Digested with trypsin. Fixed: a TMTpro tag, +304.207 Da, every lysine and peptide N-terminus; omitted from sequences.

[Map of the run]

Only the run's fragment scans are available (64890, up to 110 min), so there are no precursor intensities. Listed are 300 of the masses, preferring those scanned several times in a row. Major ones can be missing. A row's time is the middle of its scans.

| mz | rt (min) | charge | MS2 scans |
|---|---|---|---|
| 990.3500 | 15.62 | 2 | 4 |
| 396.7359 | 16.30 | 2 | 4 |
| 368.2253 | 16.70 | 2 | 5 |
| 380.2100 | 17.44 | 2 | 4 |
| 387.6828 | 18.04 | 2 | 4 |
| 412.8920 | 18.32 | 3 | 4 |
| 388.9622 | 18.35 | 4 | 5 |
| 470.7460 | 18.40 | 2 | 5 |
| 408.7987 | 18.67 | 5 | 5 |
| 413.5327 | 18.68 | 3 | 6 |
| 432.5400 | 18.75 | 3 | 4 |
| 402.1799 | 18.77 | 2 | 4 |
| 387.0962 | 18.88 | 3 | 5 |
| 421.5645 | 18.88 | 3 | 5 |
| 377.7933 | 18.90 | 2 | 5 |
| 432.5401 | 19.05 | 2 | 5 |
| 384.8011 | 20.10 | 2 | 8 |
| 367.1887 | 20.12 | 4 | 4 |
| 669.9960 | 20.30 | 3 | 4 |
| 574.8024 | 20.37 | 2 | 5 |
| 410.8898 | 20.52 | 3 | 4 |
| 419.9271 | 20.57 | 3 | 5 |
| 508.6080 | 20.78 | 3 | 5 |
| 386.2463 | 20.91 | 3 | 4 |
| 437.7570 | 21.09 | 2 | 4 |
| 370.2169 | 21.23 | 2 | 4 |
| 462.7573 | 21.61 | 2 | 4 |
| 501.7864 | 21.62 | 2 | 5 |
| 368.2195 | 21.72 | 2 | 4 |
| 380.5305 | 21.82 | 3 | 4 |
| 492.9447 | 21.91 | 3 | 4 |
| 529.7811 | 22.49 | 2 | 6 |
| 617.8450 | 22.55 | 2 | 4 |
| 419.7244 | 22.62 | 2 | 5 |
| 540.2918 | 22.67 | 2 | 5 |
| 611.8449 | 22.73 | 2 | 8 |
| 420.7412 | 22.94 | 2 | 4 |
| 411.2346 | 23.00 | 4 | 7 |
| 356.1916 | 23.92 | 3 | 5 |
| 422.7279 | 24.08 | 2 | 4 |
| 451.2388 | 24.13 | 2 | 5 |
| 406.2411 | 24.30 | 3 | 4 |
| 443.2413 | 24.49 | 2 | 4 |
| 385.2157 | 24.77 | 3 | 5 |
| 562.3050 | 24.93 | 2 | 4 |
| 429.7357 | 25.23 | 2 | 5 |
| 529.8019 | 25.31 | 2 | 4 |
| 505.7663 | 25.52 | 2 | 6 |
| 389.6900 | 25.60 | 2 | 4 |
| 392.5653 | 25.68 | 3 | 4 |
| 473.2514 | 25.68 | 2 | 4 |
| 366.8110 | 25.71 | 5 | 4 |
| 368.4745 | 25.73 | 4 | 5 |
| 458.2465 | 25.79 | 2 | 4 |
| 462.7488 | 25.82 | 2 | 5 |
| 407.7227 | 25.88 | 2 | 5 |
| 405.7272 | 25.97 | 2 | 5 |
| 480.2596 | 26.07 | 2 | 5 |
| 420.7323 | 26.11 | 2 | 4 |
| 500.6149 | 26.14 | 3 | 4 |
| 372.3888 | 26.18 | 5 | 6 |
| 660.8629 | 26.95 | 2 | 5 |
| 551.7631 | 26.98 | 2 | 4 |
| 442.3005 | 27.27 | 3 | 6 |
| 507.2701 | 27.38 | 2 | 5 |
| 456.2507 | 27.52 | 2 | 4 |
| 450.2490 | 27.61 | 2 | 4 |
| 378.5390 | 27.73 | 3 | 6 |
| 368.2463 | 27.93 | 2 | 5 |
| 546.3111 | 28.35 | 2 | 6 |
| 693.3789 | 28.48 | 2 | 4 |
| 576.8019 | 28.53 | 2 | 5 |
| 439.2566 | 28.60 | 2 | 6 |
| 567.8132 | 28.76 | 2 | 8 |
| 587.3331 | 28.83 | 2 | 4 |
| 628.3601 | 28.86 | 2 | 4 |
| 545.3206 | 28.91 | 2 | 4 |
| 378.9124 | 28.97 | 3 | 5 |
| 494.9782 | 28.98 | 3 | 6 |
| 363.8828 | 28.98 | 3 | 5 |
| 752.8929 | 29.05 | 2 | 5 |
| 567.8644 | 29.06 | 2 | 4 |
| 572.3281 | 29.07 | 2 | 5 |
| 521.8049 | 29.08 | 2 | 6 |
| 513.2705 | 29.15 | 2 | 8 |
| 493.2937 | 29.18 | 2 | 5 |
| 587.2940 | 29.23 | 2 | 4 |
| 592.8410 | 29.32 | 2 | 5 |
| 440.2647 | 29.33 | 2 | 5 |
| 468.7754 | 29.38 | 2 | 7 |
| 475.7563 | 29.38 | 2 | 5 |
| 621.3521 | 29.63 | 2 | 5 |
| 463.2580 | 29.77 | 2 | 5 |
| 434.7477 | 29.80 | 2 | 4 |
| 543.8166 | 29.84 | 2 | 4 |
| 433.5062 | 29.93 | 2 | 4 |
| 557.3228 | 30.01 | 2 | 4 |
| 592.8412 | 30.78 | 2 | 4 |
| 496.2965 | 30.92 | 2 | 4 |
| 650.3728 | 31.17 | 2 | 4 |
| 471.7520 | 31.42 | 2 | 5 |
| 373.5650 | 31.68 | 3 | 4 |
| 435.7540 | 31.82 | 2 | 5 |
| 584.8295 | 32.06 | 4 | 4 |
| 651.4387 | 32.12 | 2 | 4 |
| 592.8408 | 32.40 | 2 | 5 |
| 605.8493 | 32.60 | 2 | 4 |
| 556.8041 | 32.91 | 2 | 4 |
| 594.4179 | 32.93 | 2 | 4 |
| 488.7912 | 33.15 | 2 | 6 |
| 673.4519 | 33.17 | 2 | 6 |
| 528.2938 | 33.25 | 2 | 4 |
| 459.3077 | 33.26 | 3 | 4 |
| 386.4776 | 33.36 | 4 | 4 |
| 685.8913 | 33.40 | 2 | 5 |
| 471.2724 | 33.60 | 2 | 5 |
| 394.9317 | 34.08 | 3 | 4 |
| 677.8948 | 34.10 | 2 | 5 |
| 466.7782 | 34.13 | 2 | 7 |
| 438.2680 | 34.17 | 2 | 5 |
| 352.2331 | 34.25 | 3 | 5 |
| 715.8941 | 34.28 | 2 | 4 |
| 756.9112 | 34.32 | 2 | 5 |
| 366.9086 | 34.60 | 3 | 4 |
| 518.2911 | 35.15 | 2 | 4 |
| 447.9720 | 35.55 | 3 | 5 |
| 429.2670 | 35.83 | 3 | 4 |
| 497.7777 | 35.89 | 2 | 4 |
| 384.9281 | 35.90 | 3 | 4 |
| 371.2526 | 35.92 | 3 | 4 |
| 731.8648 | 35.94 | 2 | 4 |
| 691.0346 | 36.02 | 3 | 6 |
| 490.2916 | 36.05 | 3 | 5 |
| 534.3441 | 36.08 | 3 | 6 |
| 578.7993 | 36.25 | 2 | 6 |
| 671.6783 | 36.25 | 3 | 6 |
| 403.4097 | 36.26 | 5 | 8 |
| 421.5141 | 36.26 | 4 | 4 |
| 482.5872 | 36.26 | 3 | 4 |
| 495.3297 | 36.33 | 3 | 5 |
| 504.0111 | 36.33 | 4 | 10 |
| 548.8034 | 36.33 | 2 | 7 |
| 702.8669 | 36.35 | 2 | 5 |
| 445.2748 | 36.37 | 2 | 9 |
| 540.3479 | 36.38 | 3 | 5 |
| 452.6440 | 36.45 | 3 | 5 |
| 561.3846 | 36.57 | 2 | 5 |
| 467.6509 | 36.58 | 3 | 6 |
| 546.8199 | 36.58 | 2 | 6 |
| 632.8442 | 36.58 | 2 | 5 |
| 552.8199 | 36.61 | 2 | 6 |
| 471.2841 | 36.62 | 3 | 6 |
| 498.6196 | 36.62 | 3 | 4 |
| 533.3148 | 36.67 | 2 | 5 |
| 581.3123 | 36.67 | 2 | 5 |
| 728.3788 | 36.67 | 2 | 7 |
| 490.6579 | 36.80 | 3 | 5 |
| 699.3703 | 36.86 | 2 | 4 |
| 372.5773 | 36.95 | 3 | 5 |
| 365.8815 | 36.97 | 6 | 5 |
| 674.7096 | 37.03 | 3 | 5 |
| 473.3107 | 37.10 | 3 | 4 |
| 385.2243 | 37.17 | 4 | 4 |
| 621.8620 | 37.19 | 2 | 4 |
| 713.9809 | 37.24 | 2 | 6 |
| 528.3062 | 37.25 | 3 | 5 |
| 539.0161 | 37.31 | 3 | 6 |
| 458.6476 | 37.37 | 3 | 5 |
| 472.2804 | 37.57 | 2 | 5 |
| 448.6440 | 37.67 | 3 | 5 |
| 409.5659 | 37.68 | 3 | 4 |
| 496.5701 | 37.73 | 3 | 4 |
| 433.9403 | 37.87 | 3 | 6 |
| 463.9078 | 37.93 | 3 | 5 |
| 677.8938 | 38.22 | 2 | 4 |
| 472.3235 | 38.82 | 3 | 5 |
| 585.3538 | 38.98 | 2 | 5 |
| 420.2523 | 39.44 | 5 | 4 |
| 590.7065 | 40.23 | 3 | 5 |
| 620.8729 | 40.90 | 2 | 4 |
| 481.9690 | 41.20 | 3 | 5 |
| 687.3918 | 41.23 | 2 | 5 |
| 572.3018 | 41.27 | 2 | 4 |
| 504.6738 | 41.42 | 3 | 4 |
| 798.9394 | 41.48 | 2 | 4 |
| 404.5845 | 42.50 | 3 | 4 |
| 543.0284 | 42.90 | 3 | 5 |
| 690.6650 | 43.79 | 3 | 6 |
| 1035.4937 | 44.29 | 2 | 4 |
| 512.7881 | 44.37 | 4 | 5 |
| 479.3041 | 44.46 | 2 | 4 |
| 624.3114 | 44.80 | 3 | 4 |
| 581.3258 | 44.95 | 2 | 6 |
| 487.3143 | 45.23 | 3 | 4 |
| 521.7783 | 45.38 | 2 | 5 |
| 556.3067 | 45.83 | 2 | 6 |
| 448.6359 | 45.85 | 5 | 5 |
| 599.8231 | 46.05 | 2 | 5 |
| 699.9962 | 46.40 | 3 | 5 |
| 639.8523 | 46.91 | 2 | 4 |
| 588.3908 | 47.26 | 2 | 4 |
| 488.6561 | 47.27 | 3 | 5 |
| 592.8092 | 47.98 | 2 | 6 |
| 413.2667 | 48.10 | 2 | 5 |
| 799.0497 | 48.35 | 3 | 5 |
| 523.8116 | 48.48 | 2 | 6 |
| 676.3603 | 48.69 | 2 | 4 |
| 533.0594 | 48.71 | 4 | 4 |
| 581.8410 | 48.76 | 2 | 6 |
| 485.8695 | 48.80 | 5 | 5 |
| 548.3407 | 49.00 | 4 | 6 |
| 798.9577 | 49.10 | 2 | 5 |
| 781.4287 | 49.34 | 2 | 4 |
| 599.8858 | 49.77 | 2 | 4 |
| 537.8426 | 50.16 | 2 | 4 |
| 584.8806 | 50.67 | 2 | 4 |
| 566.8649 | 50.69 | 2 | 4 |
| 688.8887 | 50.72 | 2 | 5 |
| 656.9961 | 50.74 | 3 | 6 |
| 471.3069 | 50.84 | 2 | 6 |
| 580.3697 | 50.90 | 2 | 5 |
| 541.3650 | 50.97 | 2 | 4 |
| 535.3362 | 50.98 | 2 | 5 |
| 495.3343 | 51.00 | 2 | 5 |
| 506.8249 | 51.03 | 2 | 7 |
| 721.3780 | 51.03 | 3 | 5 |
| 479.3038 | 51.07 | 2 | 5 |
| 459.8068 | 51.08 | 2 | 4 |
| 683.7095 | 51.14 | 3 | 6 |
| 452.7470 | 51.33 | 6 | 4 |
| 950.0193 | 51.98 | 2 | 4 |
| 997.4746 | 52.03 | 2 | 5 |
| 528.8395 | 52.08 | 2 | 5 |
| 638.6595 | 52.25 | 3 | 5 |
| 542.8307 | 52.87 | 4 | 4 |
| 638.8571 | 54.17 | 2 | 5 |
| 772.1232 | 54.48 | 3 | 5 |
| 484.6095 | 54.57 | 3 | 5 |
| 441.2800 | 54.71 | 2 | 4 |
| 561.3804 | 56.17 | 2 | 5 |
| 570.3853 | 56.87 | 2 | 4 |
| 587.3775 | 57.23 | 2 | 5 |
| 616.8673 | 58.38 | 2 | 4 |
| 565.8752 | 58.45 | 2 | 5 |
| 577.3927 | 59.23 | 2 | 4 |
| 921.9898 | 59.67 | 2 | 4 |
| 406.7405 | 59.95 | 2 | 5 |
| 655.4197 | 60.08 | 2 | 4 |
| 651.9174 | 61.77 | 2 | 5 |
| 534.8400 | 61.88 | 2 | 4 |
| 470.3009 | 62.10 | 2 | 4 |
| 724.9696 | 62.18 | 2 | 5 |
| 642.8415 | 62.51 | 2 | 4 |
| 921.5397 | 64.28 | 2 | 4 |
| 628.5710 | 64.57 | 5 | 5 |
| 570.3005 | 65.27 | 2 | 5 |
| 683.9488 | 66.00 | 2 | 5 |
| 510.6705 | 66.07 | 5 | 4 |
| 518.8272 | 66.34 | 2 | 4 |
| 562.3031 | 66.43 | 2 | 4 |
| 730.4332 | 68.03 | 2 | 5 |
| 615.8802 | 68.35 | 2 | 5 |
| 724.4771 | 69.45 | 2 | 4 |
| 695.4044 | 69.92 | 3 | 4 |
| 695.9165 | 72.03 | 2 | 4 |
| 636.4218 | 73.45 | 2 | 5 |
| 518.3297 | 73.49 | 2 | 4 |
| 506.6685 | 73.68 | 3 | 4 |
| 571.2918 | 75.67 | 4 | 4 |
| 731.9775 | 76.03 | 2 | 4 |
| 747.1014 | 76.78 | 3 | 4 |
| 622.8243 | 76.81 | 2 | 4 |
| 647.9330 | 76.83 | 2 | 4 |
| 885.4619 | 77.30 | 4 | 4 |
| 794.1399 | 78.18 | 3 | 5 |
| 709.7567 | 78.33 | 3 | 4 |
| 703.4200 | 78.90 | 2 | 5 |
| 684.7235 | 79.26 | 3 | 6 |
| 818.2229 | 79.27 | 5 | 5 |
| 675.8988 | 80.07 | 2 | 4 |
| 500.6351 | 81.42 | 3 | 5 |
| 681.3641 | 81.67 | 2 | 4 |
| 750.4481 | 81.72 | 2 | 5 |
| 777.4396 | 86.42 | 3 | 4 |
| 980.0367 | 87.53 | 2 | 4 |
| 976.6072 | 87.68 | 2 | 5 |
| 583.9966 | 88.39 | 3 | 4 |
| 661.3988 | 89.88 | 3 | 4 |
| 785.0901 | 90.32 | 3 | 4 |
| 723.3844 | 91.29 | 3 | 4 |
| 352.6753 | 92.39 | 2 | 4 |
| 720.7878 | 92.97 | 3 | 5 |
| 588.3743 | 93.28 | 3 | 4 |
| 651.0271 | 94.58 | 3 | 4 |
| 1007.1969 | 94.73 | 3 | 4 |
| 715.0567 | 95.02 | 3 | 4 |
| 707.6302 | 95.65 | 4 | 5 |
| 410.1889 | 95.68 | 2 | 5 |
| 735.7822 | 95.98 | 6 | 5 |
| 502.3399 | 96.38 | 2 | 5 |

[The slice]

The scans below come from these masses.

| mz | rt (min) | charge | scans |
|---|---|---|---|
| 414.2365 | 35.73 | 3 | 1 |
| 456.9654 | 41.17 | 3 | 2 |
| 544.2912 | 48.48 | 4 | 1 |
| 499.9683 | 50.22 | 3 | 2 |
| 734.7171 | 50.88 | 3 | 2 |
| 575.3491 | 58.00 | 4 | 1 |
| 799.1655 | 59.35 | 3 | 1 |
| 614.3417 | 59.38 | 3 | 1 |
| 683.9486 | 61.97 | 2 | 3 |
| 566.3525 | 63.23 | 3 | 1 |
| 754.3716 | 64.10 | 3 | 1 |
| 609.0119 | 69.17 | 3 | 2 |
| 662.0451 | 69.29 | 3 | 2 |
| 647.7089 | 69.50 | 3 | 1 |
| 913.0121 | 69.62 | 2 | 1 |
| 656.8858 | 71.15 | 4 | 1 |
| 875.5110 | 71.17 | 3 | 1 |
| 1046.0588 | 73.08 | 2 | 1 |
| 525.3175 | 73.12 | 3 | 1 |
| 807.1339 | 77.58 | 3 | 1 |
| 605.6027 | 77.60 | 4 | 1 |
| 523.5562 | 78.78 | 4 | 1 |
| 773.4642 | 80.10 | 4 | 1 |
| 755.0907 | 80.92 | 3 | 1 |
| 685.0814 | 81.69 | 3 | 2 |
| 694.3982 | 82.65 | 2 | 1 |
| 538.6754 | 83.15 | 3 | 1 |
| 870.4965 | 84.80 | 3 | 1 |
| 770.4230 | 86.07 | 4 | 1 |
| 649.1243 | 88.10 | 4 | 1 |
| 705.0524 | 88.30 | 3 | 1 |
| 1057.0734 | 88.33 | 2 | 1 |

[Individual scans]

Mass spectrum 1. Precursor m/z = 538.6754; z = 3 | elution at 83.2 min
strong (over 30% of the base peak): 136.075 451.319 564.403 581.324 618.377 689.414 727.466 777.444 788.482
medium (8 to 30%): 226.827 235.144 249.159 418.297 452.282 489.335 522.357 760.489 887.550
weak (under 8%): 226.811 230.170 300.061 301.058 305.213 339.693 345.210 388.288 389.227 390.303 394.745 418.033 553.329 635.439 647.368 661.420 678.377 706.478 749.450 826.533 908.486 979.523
Proposed peptides: {"IAEAVVYLK": "confident, 99%"}
Fragment annotation:
- 451.319: y1
- 689.414: b4
- 788.482: b5
- 564.403: y2
- 618.377: b3
- 727.466: y3
- 136.075: Imm-Y
- 887.550: b6
- 418.297: b1
- 489.335: b2
- 760.489: a5
- 305.213: whole tag
- 826.533: y4
- 661.420: a4
- 390.303: a1
Probably mixed in: FEPVMALAK/3 at m/z 538.66, with y2 522.357, b2 581.324, y3 635.439, b3 678.377, y4 706.478, b4 777.444, b5 908.486, b6 979.523

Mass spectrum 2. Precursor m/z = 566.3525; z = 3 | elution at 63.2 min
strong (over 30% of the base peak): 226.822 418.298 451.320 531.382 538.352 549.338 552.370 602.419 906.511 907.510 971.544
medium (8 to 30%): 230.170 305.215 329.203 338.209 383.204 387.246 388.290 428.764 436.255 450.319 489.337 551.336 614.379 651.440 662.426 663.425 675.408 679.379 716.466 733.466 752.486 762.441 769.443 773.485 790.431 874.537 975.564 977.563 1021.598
Proposed peptides: {"LLANGTATVTK": "confident, 99%"}
Fragment annotation:
- 451.320: y1
- 552.370: y2
- 531.382: b2
- 602.419: b3
- 418.298: b1
- 305.215: whole tag
- 773.485: b5
- 651.440: y3
- 752.486: y4
- 716.466: b4
- 874.537: b6

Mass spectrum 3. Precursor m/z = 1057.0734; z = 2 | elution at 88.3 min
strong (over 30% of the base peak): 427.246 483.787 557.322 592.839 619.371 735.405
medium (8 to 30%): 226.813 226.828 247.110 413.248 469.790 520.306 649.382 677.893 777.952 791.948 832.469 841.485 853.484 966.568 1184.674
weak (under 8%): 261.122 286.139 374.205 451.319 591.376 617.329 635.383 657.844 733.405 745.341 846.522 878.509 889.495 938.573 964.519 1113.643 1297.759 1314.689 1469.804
Proposed peptides: {"TNVPHIFAIGDIVGQPM": "confident, 99%"}
Fragment annotation:
- 735.405: b11^2+
- 592.839: b8^2+
- 619.371: b3
- 649.382: b9^2+
- 247.110: y2
- 791.948: b12^2+
- 853.484: b5
- 677.893: b10^2+
- 966.568: b6
- 841.485: b13^2+
- 832.469: b13-18^2+
- 520.306: b2
- 1184.674: b8
- 591.376: a3
- 1469.804: b11
- 1113.643: b7
- 286.139: internal-IGD
- 1297.759: b9
- 938.573: a6

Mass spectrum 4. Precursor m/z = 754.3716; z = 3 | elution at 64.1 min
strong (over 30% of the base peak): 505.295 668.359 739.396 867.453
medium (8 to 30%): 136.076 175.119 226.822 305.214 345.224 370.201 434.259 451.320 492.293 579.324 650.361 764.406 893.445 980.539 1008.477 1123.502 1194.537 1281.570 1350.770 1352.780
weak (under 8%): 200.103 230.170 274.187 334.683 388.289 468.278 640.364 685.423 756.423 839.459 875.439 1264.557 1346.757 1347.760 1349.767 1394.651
Proposed peptides: {"EAYAQLSADDENASFAVR": "confident, 99%"}
Fragment annotation:
- 668.359: b3
- 867.453: b5
- 739.396: b4
- 505.295: b2
- 1123.502: y10
- 1281.570: y12
- 1008.477: y9
- 893.445: y8
- 1194.537: y11
- 764.406: y7
- 579.324: y5
- 434.259: b1
- 175.119: y1
- 650.361: y6
- 136.076: Imm-Y
- 305.214: whole tag
- 345.224: y3
- 492.293: y4
- 980.539: b6
- 1394.651: y13
- 640.364: a3
- 274.187: y2
- 200.103: internal-AQ
- 875.439: y8-18
- 839.459: a5
- 1264.557: y12-17

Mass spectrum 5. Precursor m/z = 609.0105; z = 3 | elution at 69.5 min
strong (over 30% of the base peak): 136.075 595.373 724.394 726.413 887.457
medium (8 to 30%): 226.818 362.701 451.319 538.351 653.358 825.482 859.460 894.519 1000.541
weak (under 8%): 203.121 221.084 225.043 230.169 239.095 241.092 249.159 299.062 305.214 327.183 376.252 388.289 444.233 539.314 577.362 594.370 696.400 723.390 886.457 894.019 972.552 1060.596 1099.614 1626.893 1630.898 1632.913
Proposed peptides: {"AYGGAYIVMGSK": "confident, 99%"}
Fragment annotation:
- 724.394: b5
- 887.457: b6
- 595.373: y3
- 726.413: y4
- 136.075: Imm-Y
- 1000.541: b7
- 538.351: y2
- 653.358: b4
- 451.319: y1
- 825.482: y5
- 859.460: a6
- 696.400: a5
- 376.252: b1
- 305.214: whole tag
- 539.314: b2
- 577.362: y3-18
- 1099.614: b8
- 972.552: a7

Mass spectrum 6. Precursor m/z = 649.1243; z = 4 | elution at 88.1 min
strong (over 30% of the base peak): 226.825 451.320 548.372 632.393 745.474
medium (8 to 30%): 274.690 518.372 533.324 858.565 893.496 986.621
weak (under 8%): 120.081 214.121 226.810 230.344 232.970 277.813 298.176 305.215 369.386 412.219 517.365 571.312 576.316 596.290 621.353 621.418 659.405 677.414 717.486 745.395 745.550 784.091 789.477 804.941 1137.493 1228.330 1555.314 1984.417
Proposed peptides: {"IDVIIQPSLNSLSTMEPK": "probable, 90%"}
Fragment annotation:
- 548.372: y2
- 745.474: b4
- 632.393: b3
- 451.320: y1
- 533.324: b2
- 858.565: b5
- 274.690: y2^2+
- 986.621: b6
- 305.215: whole tag
- 677.414: y3
- 298.176: internal-PSL
- 659.405: y3-18
- 717.486: a4
- 412.219: internal-PSLN

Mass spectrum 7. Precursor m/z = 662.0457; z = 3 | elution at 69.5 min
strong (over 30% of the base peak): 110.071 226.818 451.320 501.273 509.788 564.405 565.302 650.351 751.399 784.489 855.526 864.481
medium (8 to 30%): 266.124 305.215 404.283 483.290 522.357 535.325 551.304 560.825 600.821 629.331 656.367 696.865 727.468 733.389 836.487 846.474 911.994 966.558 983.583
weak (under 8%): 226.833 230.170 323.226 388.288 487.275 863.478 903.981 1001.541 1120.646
Proposed peptides: {"VMDTLHQAGYLK": "confident, 99%"}
Fragment annotation:
- 864.481: b5
- 451.320: y1
- 751.399: b4
- 110.071: Imm-H
- 855.526: y5
- 784.489: y4
- 565.302: b7^2+
- 650.351: b3
- 501.273: b6^2+
- 564.405: y2
- 629.331: b9^2+
- 836.487: a5
- 983.583: y6
- 727.468: y3
- 846.474: b5-18
- 600.821: b8^2+
- 404.283: b1
- 733.389: b4-18
- 966.558: y6-17
- 266.124: internal-HQ
- 656.367: prec-17^3+
- 535.325: b2
- 305.215: whole tag
- 560.825: y7^2+
- 1001.541: b6
- 1120.646: y7

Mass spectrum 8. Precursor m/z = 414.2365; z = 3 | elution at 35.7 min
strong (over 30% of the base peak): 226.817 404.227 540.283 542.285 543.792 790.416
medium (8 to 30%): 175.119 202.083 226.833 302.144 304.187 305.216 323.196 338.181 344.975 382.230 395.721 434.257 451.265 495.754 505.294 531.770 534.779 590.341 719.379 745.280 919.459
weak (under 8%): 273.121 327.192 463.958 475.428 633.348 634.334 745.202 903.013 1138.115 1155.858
Proposed peptides: {"EAERLYR": "possible, 50%", "EAERIYR": "possible, 50%"}
Mass alone cannot separate the I and L versions.
Fragment annotation for the leading candidate:
- 790.416: y6-17
- 404.227: y6^2+
- 395.721: b4^2+
- 434.257: b1
- 175.119: y1
- 304.187: y4^2+
- 451.265: y3
- 719.379: y5-17
- 505.294: b2
- 590.341: y4-17
- 338.181: y2
- 305.216: whole tag
- 634.334: b3

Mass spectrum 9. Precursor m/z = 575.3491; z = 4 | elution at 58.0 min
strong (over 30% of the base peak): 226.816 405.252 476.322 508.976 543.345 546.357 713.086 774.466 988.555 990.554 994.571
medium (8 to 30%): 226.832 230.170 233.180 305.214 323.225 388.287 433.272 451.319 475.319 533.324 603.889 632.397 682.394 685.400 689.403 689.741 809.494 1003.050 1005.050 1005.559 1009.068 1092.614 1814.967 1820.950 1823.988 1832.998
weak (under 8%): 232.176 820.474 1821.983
Proposed peptides: {"GALLDKGPEAMKR": "confident, 99%"}
Fragment annotation:
- 508.976: y8^3+
- 774.466: b5
- 405.252: y4^2+
- 546.357: b3
- 632.397: b7^2+
- 433.272: b2
- 603.889: b6^2+
- 1092.614: y7
- 305.214: whole tag
- 809.494: y4
- 820.474: y9^2+

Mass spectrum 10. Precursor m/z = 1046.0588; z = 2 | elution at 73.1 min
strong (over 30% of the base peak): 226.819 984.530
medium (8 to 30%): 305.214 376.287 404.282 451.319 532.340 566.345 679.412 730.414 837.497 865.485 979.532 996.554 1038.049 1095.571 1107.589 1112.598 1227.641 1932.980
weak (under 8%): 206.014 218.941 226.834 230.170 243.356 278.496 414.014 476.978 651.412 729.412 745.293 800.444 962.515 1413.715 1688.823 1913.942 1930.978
Proposed peptides: {"VQFWNQPSAYDK": "confident, 99%"}
Fragment annotation:
- 984.530: y6
- 404.282: b1
- 532.340: b2
- 451.319: y1
- 679.412: b3
- 1107.589: b6
- 376.287: a1
- 979.532: b5
- 566.345: y2
- 837.497: a4
- 865.485: b4
- 305.214: whole tag
- 1095.571: y7-17
- 1112.598: y7
- 651.412: a3
- 800.444: y4
- 962.515: b5-17
- 729.412: y3

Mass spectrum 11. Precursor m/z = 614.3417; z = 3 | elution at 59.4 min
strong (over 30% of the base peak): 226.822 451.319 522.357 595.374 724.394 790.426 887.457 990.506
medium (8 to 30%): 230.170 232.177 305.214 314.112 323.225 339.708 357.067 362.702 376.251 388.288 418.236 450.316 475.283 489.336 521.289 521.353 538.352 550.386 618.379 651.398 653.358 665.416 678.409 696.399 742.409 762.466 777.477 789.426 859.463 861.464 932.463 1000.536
Against scan 5, this peptide measures about 15.99 Da heavier. The peaks in common include scan 5's b1, b4, b5, b6, b7, y1, y2 and y3. Shifted by that mass: scan 5's y4 to 742.409.
Proposed peptides: {"AYGGAYIVM(+15.99)GSK": "confident, 99%"}
Fragment annotation:
- 724.394: b5
- 451.319: y1
- 887.457: b6
- 595.374: y3
- 678.409: y4-64
- 376.251: b1
- 653.358: b4
- 1000.536: b7
- 305.214: whole tag
- 742.409: y4
- 538.352: y2
- 777.477: y5-64
- 362.702: y4-18^2+
- 859.463: a6
- 696.399: a5

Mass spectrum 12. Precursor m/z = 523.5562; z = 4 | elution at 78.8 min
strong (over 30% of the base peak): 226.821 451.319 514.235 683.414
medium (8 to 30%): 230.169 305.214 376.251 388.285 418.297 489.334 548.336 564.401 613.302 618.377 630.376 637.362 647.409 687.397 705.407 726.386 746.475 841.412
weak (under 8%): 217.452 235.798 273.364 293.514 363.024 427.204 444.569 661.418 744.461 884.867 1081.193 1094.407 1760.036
Proposed peptides: {"ALESLKDLVSHDR": "confident, 99%"}
Fragment annotation:
- 683.414: b7^2+
- 514.235: y4
- 376.251: b1
- 489.334: b2
- 705.407: b4
- 613.302: y5
- 305.214: whole tag
- 618.377: b3
- 637.362: y8^2+
- 687.397: b4-18
- 841.412: y7
- 726.386: y6
- 661.418: internal-LKD
- 427.204: y3

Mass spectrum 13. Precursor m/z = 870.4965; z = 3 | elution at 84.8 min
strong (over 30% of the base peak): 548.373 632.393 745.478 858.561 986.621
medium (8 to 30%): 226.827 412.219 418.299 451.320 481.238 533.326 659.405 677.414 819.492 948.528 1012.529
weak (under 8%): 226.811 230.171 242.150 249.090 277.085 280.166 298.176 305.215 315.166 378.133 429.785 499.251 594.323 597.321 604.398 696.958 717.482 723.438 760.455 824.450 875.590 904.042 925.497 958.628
Against scan 6, this peptide measures about 16.00 Da heavier. Shared peaks include scan 6's b2, b3, b4, b5, b6, y1, y2 and y3.
Proposed peptides: {"IDVIIQPSLNSLSTM(+15.99)EPK": "confident, 99%"}
Fragment annotation:
- 548.373: y2
- 745.478: b4
- 986.621: b6
- 858.561: b5
- 632.393: b3
- 533.326: b2
- 1012.529: y6
- 451.320: y1
- 677.414: y3
- 412.219: internal-PSLN
- 948.528: y6-64
- 659.405: y3-18
- 418.299: b1
- 925.497: y5
- 499.251: internal-PSLNS
- 760.455: y4-64
- 305.215: whole tag
- 958.628: a6
- 277.085: internal-M(+15.99)E
- 824.450: y4
- 242.150: internal-IQ
- 249.090: internal-TM(+15.99)
- 280.166: internal-PSL-18
- 717.482: a4
- 604.398: a3
- 378.133: internal-TM(+15.99)E
- 315.166: internal-SLN
- 298.176: internal-PSL

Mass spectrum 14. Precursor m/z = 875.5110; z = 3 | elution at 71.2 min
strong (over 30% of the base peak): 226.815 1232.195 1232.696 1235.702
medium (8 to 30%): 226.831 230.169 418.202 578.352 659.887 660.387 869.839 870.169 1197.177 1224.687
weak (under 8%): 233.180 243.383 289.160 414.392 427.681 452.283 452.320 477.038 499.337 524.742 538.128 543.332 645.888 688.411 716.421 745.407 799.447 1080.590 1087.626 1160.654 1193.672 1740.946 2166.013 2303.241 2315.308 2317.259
Proposed peptides: {"FKAEAYILTKEEGGR": "confident, 99%"}
Fragment annotation:
- 870.169: prec-17^3+ isotope
- 418.202: y4
- 660.387: b6^2+ isotope
- 869.839: prec-17^3+
- 659.887: b6^2+
- 578.352: b5^2+
- 1197.177: b13^2+
- 452.283: b1
- 289.160: y3
- 1193.672: y8
- 716.421: b7^2+
- 1740.946: y13
- 1080.590: y7

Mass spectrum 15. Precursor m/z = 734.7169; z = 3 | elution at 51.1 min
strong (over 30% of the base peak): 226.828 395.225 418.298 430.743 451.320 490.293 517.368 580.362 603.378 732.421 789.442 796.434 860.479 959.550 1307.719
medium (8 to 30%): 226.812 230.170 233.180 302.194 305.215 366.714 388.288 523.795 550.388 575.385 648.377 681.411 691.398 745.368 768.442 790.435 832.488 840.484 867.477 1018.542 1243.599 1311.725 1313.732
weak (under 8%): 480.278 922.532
Proposed peptides: {"GQIEGAVSSSDAS(+27.99)TEK": "likely, 80%", "something unlisted": "unlikely, 20%"}
Fragment annotation:
- 860.479: b6
- 451.320: y1
- 732.421: b4
- 580.362: y2
- 789.442: b5
- 490.293: b2
- 603.378: b3
- 959.550: b7
- 796.434: y4
- 681.411: y3
- 305.215: whole tag
- 832.488: a6
- 867.477: y5
- 575.385: a3
- 1243.599: y9

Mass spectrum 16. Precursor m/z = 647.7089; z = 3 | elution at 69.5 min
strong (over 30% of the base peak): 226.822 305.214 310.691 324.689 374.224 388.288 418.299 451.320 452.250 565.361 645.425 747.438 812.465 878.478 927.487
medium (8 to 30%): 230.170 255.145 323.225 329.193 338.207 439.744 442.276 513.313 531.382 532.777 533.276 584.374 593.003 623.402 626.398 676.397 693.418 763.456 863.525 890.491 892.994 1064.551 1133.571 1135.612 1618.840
Proposed peptides: {"M(+15.99)PVVMVTGLQNK": "confident, 99%"}
Fragment annotation:
- 747.438: b4
- 565.361: y2
- 451.320: y1
- 878.478: b5
- 452.250: b1
- 305.214: whole tag
- 693.418: y3
- 676.397: y3-17
- 863.525: y5
- 1135.612: b8
- 584.374: b3-64
Probably mixed in: LINFNKGEHDGELAIGPR/4 at m/z 647.87, with y3 329.193, y4 442.276, y5 513.313, b2 531.382, y6 626.398, b3 645.425, y8 812.465, y9 927.487, y10 1064.551

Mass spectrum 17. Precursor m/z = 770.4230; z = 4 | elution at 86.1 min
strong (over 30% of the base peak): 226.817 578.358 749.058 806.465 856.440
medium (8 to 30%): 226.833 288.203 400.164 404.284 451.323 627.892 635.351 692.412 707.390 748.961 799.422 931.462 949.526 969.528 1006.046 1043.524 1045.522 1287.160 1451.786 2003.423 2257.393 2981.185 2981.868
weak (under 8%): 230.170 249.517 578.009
Proposed peptides: {"VGFDKVEIDPMGNVLGYIGHGPR": "probable, 90%"}
Fragment annotation:
- 806.465: b9^2+
- 856.440: y8
- 578.358: b5^2+
- 692.412: b7^2+
- 969.528: y9
- 1006.046: b13^2+
- 748.961: b8^2+
- 400.164: internal-PMGN
- 627.892: b6^2+
- 799.422: y7
- 404.284: b1

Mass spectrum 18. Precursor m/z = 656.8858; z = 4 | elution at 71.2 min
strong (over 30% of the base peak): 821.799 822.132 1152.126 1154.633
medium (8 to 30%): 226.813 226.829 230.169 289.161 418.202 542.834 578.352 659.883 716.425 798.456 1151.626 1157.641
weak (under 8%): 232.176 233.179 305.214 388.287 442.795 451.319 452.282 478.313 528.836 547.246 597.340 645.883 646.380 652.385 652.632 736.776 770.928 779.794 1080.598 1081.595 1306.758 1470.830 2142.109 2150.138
Same neutral mass as scan 14, at another charge and at about the same time. Recurring here: that scan's b1, b5^2+, b6^2+, b7^2+, y3, y4 and y7.
Proposed peptides: {"FKAEAYILTKEEGGR": "confident, 99%"}
Fragment annotation:
- 659.883: b6^2+
- 289.161: y3
- 578.352: b5^2+
- 716.425: b7^2+
- 542.834: b4^2+
- 418.202: y4
- 1081.595: y7 isotope
- 770.928: y11^2+
- 1080.598: y7
- 547.246: y5
- 652.632: prec-17^4+
- 305.214: whole tag
- 442.795: b2^2+
- 452.282: b1
- 652.385: prec-18^4+
- 478.313: b3^2+
- 597.340: y8^2+
- 1306.758: y9

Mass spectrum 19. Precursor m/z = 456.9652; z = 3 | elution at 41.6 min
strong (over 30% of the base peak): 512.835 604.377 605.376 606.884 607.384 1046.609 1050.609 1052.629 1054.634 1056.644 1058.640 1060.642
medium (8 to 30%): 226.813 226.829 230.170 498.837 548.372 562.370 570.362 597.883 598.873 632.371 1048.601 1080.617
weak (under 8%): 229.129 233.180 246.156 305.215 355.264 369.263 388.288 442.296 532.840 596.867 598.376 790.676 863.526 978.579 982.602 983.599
Proposed peptides: {"KSSLVAR": "possible, 50%", "something unlisted": "possible, 50%"}
Fragment annotation:
- 512.835: b4^2+
- 562.370: b5^2+
- 597.883: b6^2+
- 632.371: y6
- 229.129: y2-17
- 305.215: whole tag
- 246.156: y2
- 369.263: b1^2+

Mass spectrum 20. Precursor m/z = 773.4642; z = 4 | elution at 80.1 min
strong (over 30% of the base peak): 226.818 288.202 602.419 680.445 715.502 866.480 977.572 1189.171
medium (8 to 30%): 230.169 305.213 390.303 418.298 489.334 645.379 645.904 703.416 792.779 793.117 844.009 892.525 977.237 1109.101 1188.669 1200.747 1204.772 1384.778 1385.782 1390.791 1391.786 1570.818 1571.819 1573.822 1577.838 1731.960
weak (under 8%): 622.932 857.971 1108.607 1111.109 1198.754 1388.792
Proposed peptides: {"IALIPKDPNDDKNTILEIR": "confident, 99%"}
Fragment annotation:
- 680.445: b7^2+
- 866.480: y12^2+
- 715.502: b4
- 602.419: b3
- 1189.171: y15^2+ isotope
- 288.202: y2
- 489.334: b2
- 418.298: b1
- 645.904: y8^2+
- 1188.669: y15^2+
- 793.117: y15^3+ isotope
- 703.416: y9^2+
- 305.213: whole tag
- 1731.960: y12
- 792.779: y15^3+
- 390.303: a1
- 1388.792: y9-17
- 857.971: y12-17^2+
- 622.932: b6^2+

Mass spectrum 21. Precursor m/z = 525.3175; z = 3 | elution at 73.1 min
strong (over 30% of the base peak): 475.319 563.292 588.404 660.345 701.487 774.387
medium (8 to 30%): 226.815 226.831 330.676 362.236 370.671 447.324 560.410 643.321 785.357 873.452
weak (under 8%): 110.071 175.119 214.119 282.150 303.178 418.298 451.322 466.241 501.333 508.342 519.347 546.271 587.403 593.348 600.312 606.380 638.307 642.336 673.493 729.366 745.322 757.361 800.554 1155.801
Proposed peptides: {"GLIIVNPPYGAR": "confident, 99%"}
Fragment annotation:
- 588.404: b3
- 660.345: y6
- 701.487: b4
- 475.319: b2
- 563.292: y5
- 774.387: y7
- 330.676: y6^2+
- 560.410: a3
- 873.452: y8
- 643.321: y6-17
- 362.236: b1
- 447.324: a2
- 282.150: y5^2+
- 800.554: b5
- 466.241: y4
- 757.361: y7-17
- 673.493: a4
- 175.119: y1
- 214.119: internal-VN
- 303.178: y3
- 546.271: y5-17

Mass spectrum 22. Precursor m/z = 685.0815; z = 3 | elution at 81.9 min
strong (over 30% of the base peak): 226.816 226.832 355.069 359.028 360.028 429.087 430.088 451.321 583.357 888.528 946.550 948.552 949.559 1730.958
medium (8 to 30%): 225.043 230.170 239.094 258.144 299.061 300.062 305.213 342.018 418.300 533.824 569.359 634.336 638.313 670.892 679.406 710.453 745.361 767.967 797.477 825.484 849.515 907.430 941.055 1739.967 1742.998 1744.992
Proposed peptides: {"VDDKVPLFAVVSR": "confident, 99%"}
Fragment annotation:
- 888.528: y8
- 583.357: b5^2+
- 797.477: b9^2+
- 305.213: whole tag
- 710.453: y10^2+
- 767.967: y11^2+
- 634.336: b3
- 825.484: y12^2+
- 533.824: b4^2+
- 679.406: prec-17^3+

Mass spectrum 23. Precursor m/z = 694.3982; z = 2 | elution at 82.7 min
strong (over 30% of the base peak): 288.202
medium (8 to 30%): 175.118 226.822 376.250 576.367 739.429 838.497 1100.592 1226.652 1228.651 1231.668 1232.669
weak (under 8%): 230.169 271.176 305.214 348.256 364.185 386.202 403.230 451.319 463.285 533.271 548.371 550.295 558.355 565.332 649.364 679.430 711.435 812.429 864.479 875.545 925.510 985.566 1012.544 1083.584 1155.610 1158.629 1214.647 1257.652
Proposed peptides: {"ASLYVFDLR": "confident, 99%"}
Fragment annotation:
- 288.202: y2
- 1100.592: b7
- 739.429: b4
- 576.367: b3
- 175.118: y1
- 838.497: b5
- 376.250: b1
- 463.285: b2
- 271.176: y2-17
- 1012.544: y8
- 711.435: a4
- 305.214: whole tag
- 985.566: b6
- 386.202: y3-17
- 348.256: a1
- 812.429: y6
- 533.271: y4-17
- 548.371: a3
- 403.230: y3
- 925.510: y7
- 364.185: internal-SLY
- 558.355: b3-18
- 649.364: y5
- 550.295: y4

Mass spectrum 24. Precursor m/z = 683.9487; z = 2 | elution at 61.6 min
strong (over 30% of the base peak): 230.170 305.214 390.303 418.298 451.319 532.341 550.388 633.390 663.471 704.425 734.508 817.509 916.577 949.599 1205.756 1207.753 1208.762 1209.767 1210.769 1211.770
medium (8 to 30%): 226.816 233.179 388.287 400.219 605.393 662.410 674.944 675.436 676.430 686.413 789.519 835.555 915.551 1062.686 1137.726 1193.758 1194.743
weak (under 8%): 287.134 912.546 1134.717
Proposed peptides: {"INTAIVK": "confident, 99%"}
Fragment annotation:
- 451.319: y1
- 817.509: b5
- 704.425: b4
- 550.388: y2
- 418.298: b1
- 916.577: b6
- 949.599: y6
- 663.471: y3
- 390.303: a1
- 633.390: b3
- 305.214: whole tag
- 532.341: b2
- 734.508: y4
- 835.555: y5
- 675.436: prec-17^2+
- 676.430: a4
- 400.219: internal-NTAI
- 674.944: prec-18^2+
- 789.519: a5
- 686.413: b4-18
- 605.393: a3
- 287.134: internal-NTA

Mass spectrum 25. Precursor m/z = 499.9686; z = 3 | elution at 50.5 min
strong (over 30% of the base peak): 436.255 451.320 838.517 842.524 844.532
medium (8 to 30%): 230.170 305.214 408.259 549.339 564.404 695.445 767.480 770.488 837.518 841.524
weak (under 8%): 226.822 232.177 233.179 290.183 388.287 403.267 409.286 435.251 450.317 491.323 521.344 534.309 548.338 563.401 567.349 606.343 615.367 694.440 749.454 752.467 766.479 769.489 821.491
Proposed peptides: unidentified

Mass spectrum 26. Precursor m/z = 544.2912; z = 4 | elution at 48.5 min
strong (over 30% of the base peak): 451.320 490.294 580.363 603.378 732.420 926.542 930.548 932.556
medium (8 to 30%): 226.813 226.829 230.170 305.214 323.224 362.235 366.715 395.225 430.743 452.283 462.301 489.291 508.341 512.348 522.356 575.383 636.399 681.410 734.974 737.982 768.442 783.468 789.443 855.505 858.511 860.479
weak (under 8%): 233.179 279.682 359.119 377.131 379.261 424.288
Proposed peptides: {"GQIEGAVSSSDASTEK": "confident, 99%"}
Fragment annotation:
- 490.294: b2
- 451.320: y1
- 603.378: b3
- 580.363: y2
- 732.420: b4
- 860.479: b6
- 789.443: b5
- 681.410: y3
- 768.442: y4
- 305.214: whole tag
- 462.301: a2
- 362.235: b1
- 575.383: a3
- 377.131: internal-SSSD

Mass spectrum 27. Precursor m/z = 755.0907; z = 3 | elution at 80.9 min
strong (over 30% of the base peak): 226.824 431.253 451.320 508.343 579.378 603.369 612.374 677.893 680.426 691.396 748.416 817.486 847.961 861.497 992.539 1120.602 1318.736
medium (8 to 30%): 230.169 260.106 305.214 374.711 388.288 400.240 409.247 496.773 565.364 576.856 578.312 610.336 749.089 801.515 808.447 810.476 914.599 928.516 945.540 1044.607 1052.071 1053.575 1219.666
Proposed peptides: {"SDALGLMQVVQHTAGK": "probable, 90%"}
Fragment annotation:
- 861.497: b6
- 680.426: y4
- 748.416: b5
- 579.378: y3
- 451.320: y1
- 992.539: b7
- 817.486: y5
- 508.343: y2
- 1120.602: b8
- 1318.736: b10
- 691.396: b4
- 305.214: whole tag
- 1219.666: b9
- 409.247: y5^2+
- 928.516: y6-17
- 749.089: prec-18^3+
- 945.540: y6
- 260.106: internal-MQ
- 400.240: y5-18^2+
- 578.312: b3
- 1044.607: y7

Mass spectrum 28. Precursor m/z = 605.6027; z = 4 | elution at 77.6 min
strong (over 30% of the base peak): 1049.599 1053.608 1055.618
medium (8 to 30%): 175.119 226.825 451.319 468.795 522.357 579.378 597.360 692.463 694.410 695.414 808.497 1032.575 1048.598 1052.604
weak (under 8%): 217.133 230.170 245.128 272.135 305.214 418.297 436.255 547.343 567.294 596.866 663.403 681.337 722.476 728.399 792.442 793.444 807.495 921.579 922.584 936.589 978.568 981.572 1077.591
Proposed peptides: {"MMNLDKNLESIAK": "probable, 90%"}
Fragment annotation:
- 451.319: y1
- 522.357: y2
- 681.337: b3
- 305.214: whole tag
- 728.399: b7^2+
- 436.255: b1
- 567.294: b2
- 722.476: y4

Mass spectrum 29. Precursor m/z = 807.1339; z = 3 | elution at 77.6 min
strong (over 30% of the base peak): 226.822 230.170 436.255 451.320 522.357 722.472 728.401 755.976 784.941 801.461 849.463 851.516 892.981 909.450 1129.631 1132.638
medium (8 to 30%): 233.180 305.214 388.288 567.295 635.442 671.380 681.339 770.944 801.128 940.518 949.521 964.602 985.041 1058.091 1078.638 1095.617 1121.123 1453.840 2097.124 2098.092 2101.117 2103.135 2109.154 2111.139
Same neutral mass as scan 28, in a different charge state and at about the same time. Recurring here: that scan's b1, b2, b3, b7^2+, y1, y2 and y4.
Proposed peptides: {"MMNLDKNLESIAK": "confident, 99%"}
Fragment annotation:
- 451.320: y1
- 522.357: y2
- 909.450: b5
- 722.472: y4
- 849.463: b9^2+
- 728.401: b7^2+
- 892.981: b10^2+
- 801.461: prec-17^3+
- 851.516: y5
- 436.255: b1
- 755.976: y8^2+
- 784.941: b8^2+
- 681.339: b3
- 985.041: b12^2+
- 635.442: y3
- 305.214: whole tag
- 949.521: b11^2+
- 1078.638: y7
- 801.128: prec-18^3+
- 964.602: y6
- 671.380: b6^2+
- 940.518: b11-18^2+
- 567.295: b2

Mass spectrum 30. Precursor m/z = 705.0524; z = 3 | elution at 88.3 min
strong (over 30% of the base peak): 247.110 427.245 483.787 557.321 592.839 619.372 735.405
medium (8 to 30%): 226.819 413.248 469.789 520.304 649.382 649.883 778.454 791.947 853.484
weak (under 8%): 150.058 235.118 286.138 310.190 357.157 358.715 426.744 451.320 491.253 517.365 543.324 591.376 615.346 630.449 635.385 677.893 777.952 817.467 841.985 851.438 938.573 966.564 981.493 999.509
Same neutral mass as scan 3, in a different charge state and at about the same time. The peaks in common include that scan's b5, b6, b8^2+, b9^2+, b10^2+, b11^2+, b12^2+ and y2.
Proposed peptides: {"TNVPHIFAIGDIVGQPM": "confident, 99%"}
Fragment annotation:
- 247.110: y2
- 735.405: b11^2+
- 427.245: b5^2+
- 592.839: b8^2+
- 619.372: b3
- 483.787: b6^2+
- 557.321: b7^2+
- 649.883: b9^2+ isotope
- 649.382: b9^2+
- 853.484: b5
- 791.947: b12^2+
- 520.304: b2
- 591.376: a3
- 677.893: b10^2+
- 150.058: y1
- 966.564: b6
- 286.138: internal-IGD
- 235.118: internal-PH
- 938.573: a6
- 357.157: y3-18

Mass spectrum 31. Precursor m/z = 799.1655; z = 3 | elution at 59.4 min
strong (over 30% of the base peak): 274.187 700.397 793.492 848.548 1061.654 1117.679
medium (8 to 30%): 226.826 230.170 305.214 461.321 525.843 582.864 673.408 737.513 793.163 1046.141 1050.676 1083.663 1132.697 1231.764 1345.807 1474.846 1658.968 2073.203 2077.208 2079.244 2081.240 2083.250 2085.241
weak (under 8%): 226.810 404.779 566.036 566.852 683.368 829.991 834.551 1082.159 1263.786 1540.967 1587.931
Proposed peptides: {"KALENVKPSIEVR": "confident, 99%"}
Fragment annotation:
- 700.397: y6
- 274.187: y2
- 793.492: prec-17^3+
- 848.548: b7^2+
- 1061.654: b11^2+
- 1132.697: y7
- 737.513: b1
- 1658.968: y12
- 582.864: b5^2+
- 1345.807: y9
- 525.843: b4^2+
- 1050.676: b4
- 305.214: whole tag
- 1474.846: y10
- 793.163: prec-18^3+
- 461.321: b3^2+
- 673.408: y9^2+
- 1231.764: y8
- 1263.786: b6
- 566.852: y7^2+
- 1587.931: y11
- 404.779: b2^2+
- 683.368: y6-17
- 829.991: y12^2+

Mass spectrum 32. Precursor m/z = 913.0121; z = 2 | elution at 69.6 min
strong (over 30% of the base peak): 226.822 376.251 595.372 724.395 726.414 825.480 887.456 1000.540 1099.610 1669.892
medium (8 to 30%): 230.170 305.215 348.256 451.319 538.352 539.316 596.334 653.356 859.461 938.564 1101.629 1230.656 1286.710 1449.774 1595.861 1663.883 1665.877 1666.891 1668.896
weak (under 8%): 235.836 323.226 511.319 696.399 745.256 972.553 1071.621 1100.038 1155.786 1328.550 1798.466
Same neutral mass as scan 5, at another charge and at about the same time. The peaks in common include that scan's b6, b7, b8, y1, y2, y3, y4 and y5.
Proposed peptides: {"AYGGAYIVMGSK": "confident, 99%"}
Fragment annotation:
- 1000.540: b7
- 887.456: b6
- 1099.610: b8
- 595.372: y3
- 376.251: b1
- 726.414: y4
- 825.480: y5
- 724.395: b5
- 539.316: b2
- 348.256: a1
- 451.319: y1
- 305.215: whole tag
- 1286.710: y10
- 653.356: b4
- 1101.629: y7
- 938.564: y6
- 859.461: a6
- 1230.656: b9
- 1449.774: y11
- 538.352: y2
- 596.334: b3
- 511.319: a2
- 972.553: a7
- 696.399: a5
- 1071.621: a8

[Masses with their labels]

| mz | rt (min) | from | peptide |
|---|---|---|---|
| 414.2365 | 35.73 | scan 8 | EAERLYR (I or L uncertain) |
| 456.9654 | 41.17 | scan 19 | KSSLVAR (uncertain) |
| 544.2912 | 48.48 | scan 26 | GQIEGAVSSSDASTEK |
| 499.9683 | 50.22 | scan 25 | unlabelled |
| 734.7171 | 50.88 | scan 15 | GQIEGAVSSSDAS(+27.99)TEK (uncertain) |
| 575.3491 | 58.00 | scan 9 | GALLDKGPEAMKR |
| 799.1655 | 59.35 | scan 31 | KALENVKPSIEVR |
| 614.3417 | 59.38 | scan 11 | AYGGAYIVM(+15.99)GSK |
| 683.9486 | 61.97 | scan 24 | INTAIVK |
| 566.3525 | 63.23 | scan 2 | LLANGTATVTK |
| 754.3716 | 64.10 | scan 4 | EAYAQLSADDENASFAVR |
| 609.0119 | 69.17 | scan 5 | AYGGAYIVMGSK |
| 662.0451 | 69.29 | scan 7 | VMDTLHQAGYLK |
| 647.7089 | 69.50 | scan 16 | M(+15.99)PVVMVTGLQNK |
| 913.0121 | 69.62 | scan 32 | AYGGAYIVMGSK |
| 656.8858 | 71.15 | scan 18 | FKAEAYILTKEEGGR |
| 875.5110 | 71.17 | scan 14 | FKAEAYILTKEEGGR |
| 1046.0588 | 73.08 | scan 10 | VQFWNQPSAYDK |
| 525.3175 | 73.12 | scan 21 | GLIIVNPPYGAR |
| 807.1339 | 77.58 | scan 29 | MMNLDKNLESIAK |
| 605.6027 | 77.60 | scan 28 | MMNLDKNLESIAK |
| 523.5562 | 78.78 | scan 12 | ALESLKDLVSHDR |
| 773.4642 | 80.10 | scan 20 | IALIPKDPNDDKNTILEIR |
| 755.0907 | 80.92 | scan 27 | SDALGLMQVVQHTAGK |
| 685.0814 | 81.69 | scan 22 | VDDKVPLFAVVSR |
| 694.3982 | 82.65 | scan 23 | ASLYVFDLR |
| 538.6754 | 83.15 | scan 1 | IAEAVVYLK |
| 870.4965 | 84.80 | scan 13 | IDVIIQPSLNSLSTM(+15.99)EPK |
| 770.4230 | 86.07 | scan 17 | VGFDKVEIDPMGNVLGYIGHGPR |
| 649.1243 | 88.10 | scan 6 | IDVIIQPSLNSLSTMEPK |
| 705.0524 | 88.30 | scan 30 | TNVPHIFAIGDIVGQPM |
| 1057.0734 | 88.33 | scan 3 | TNVPHIFAIGDIVGQPM |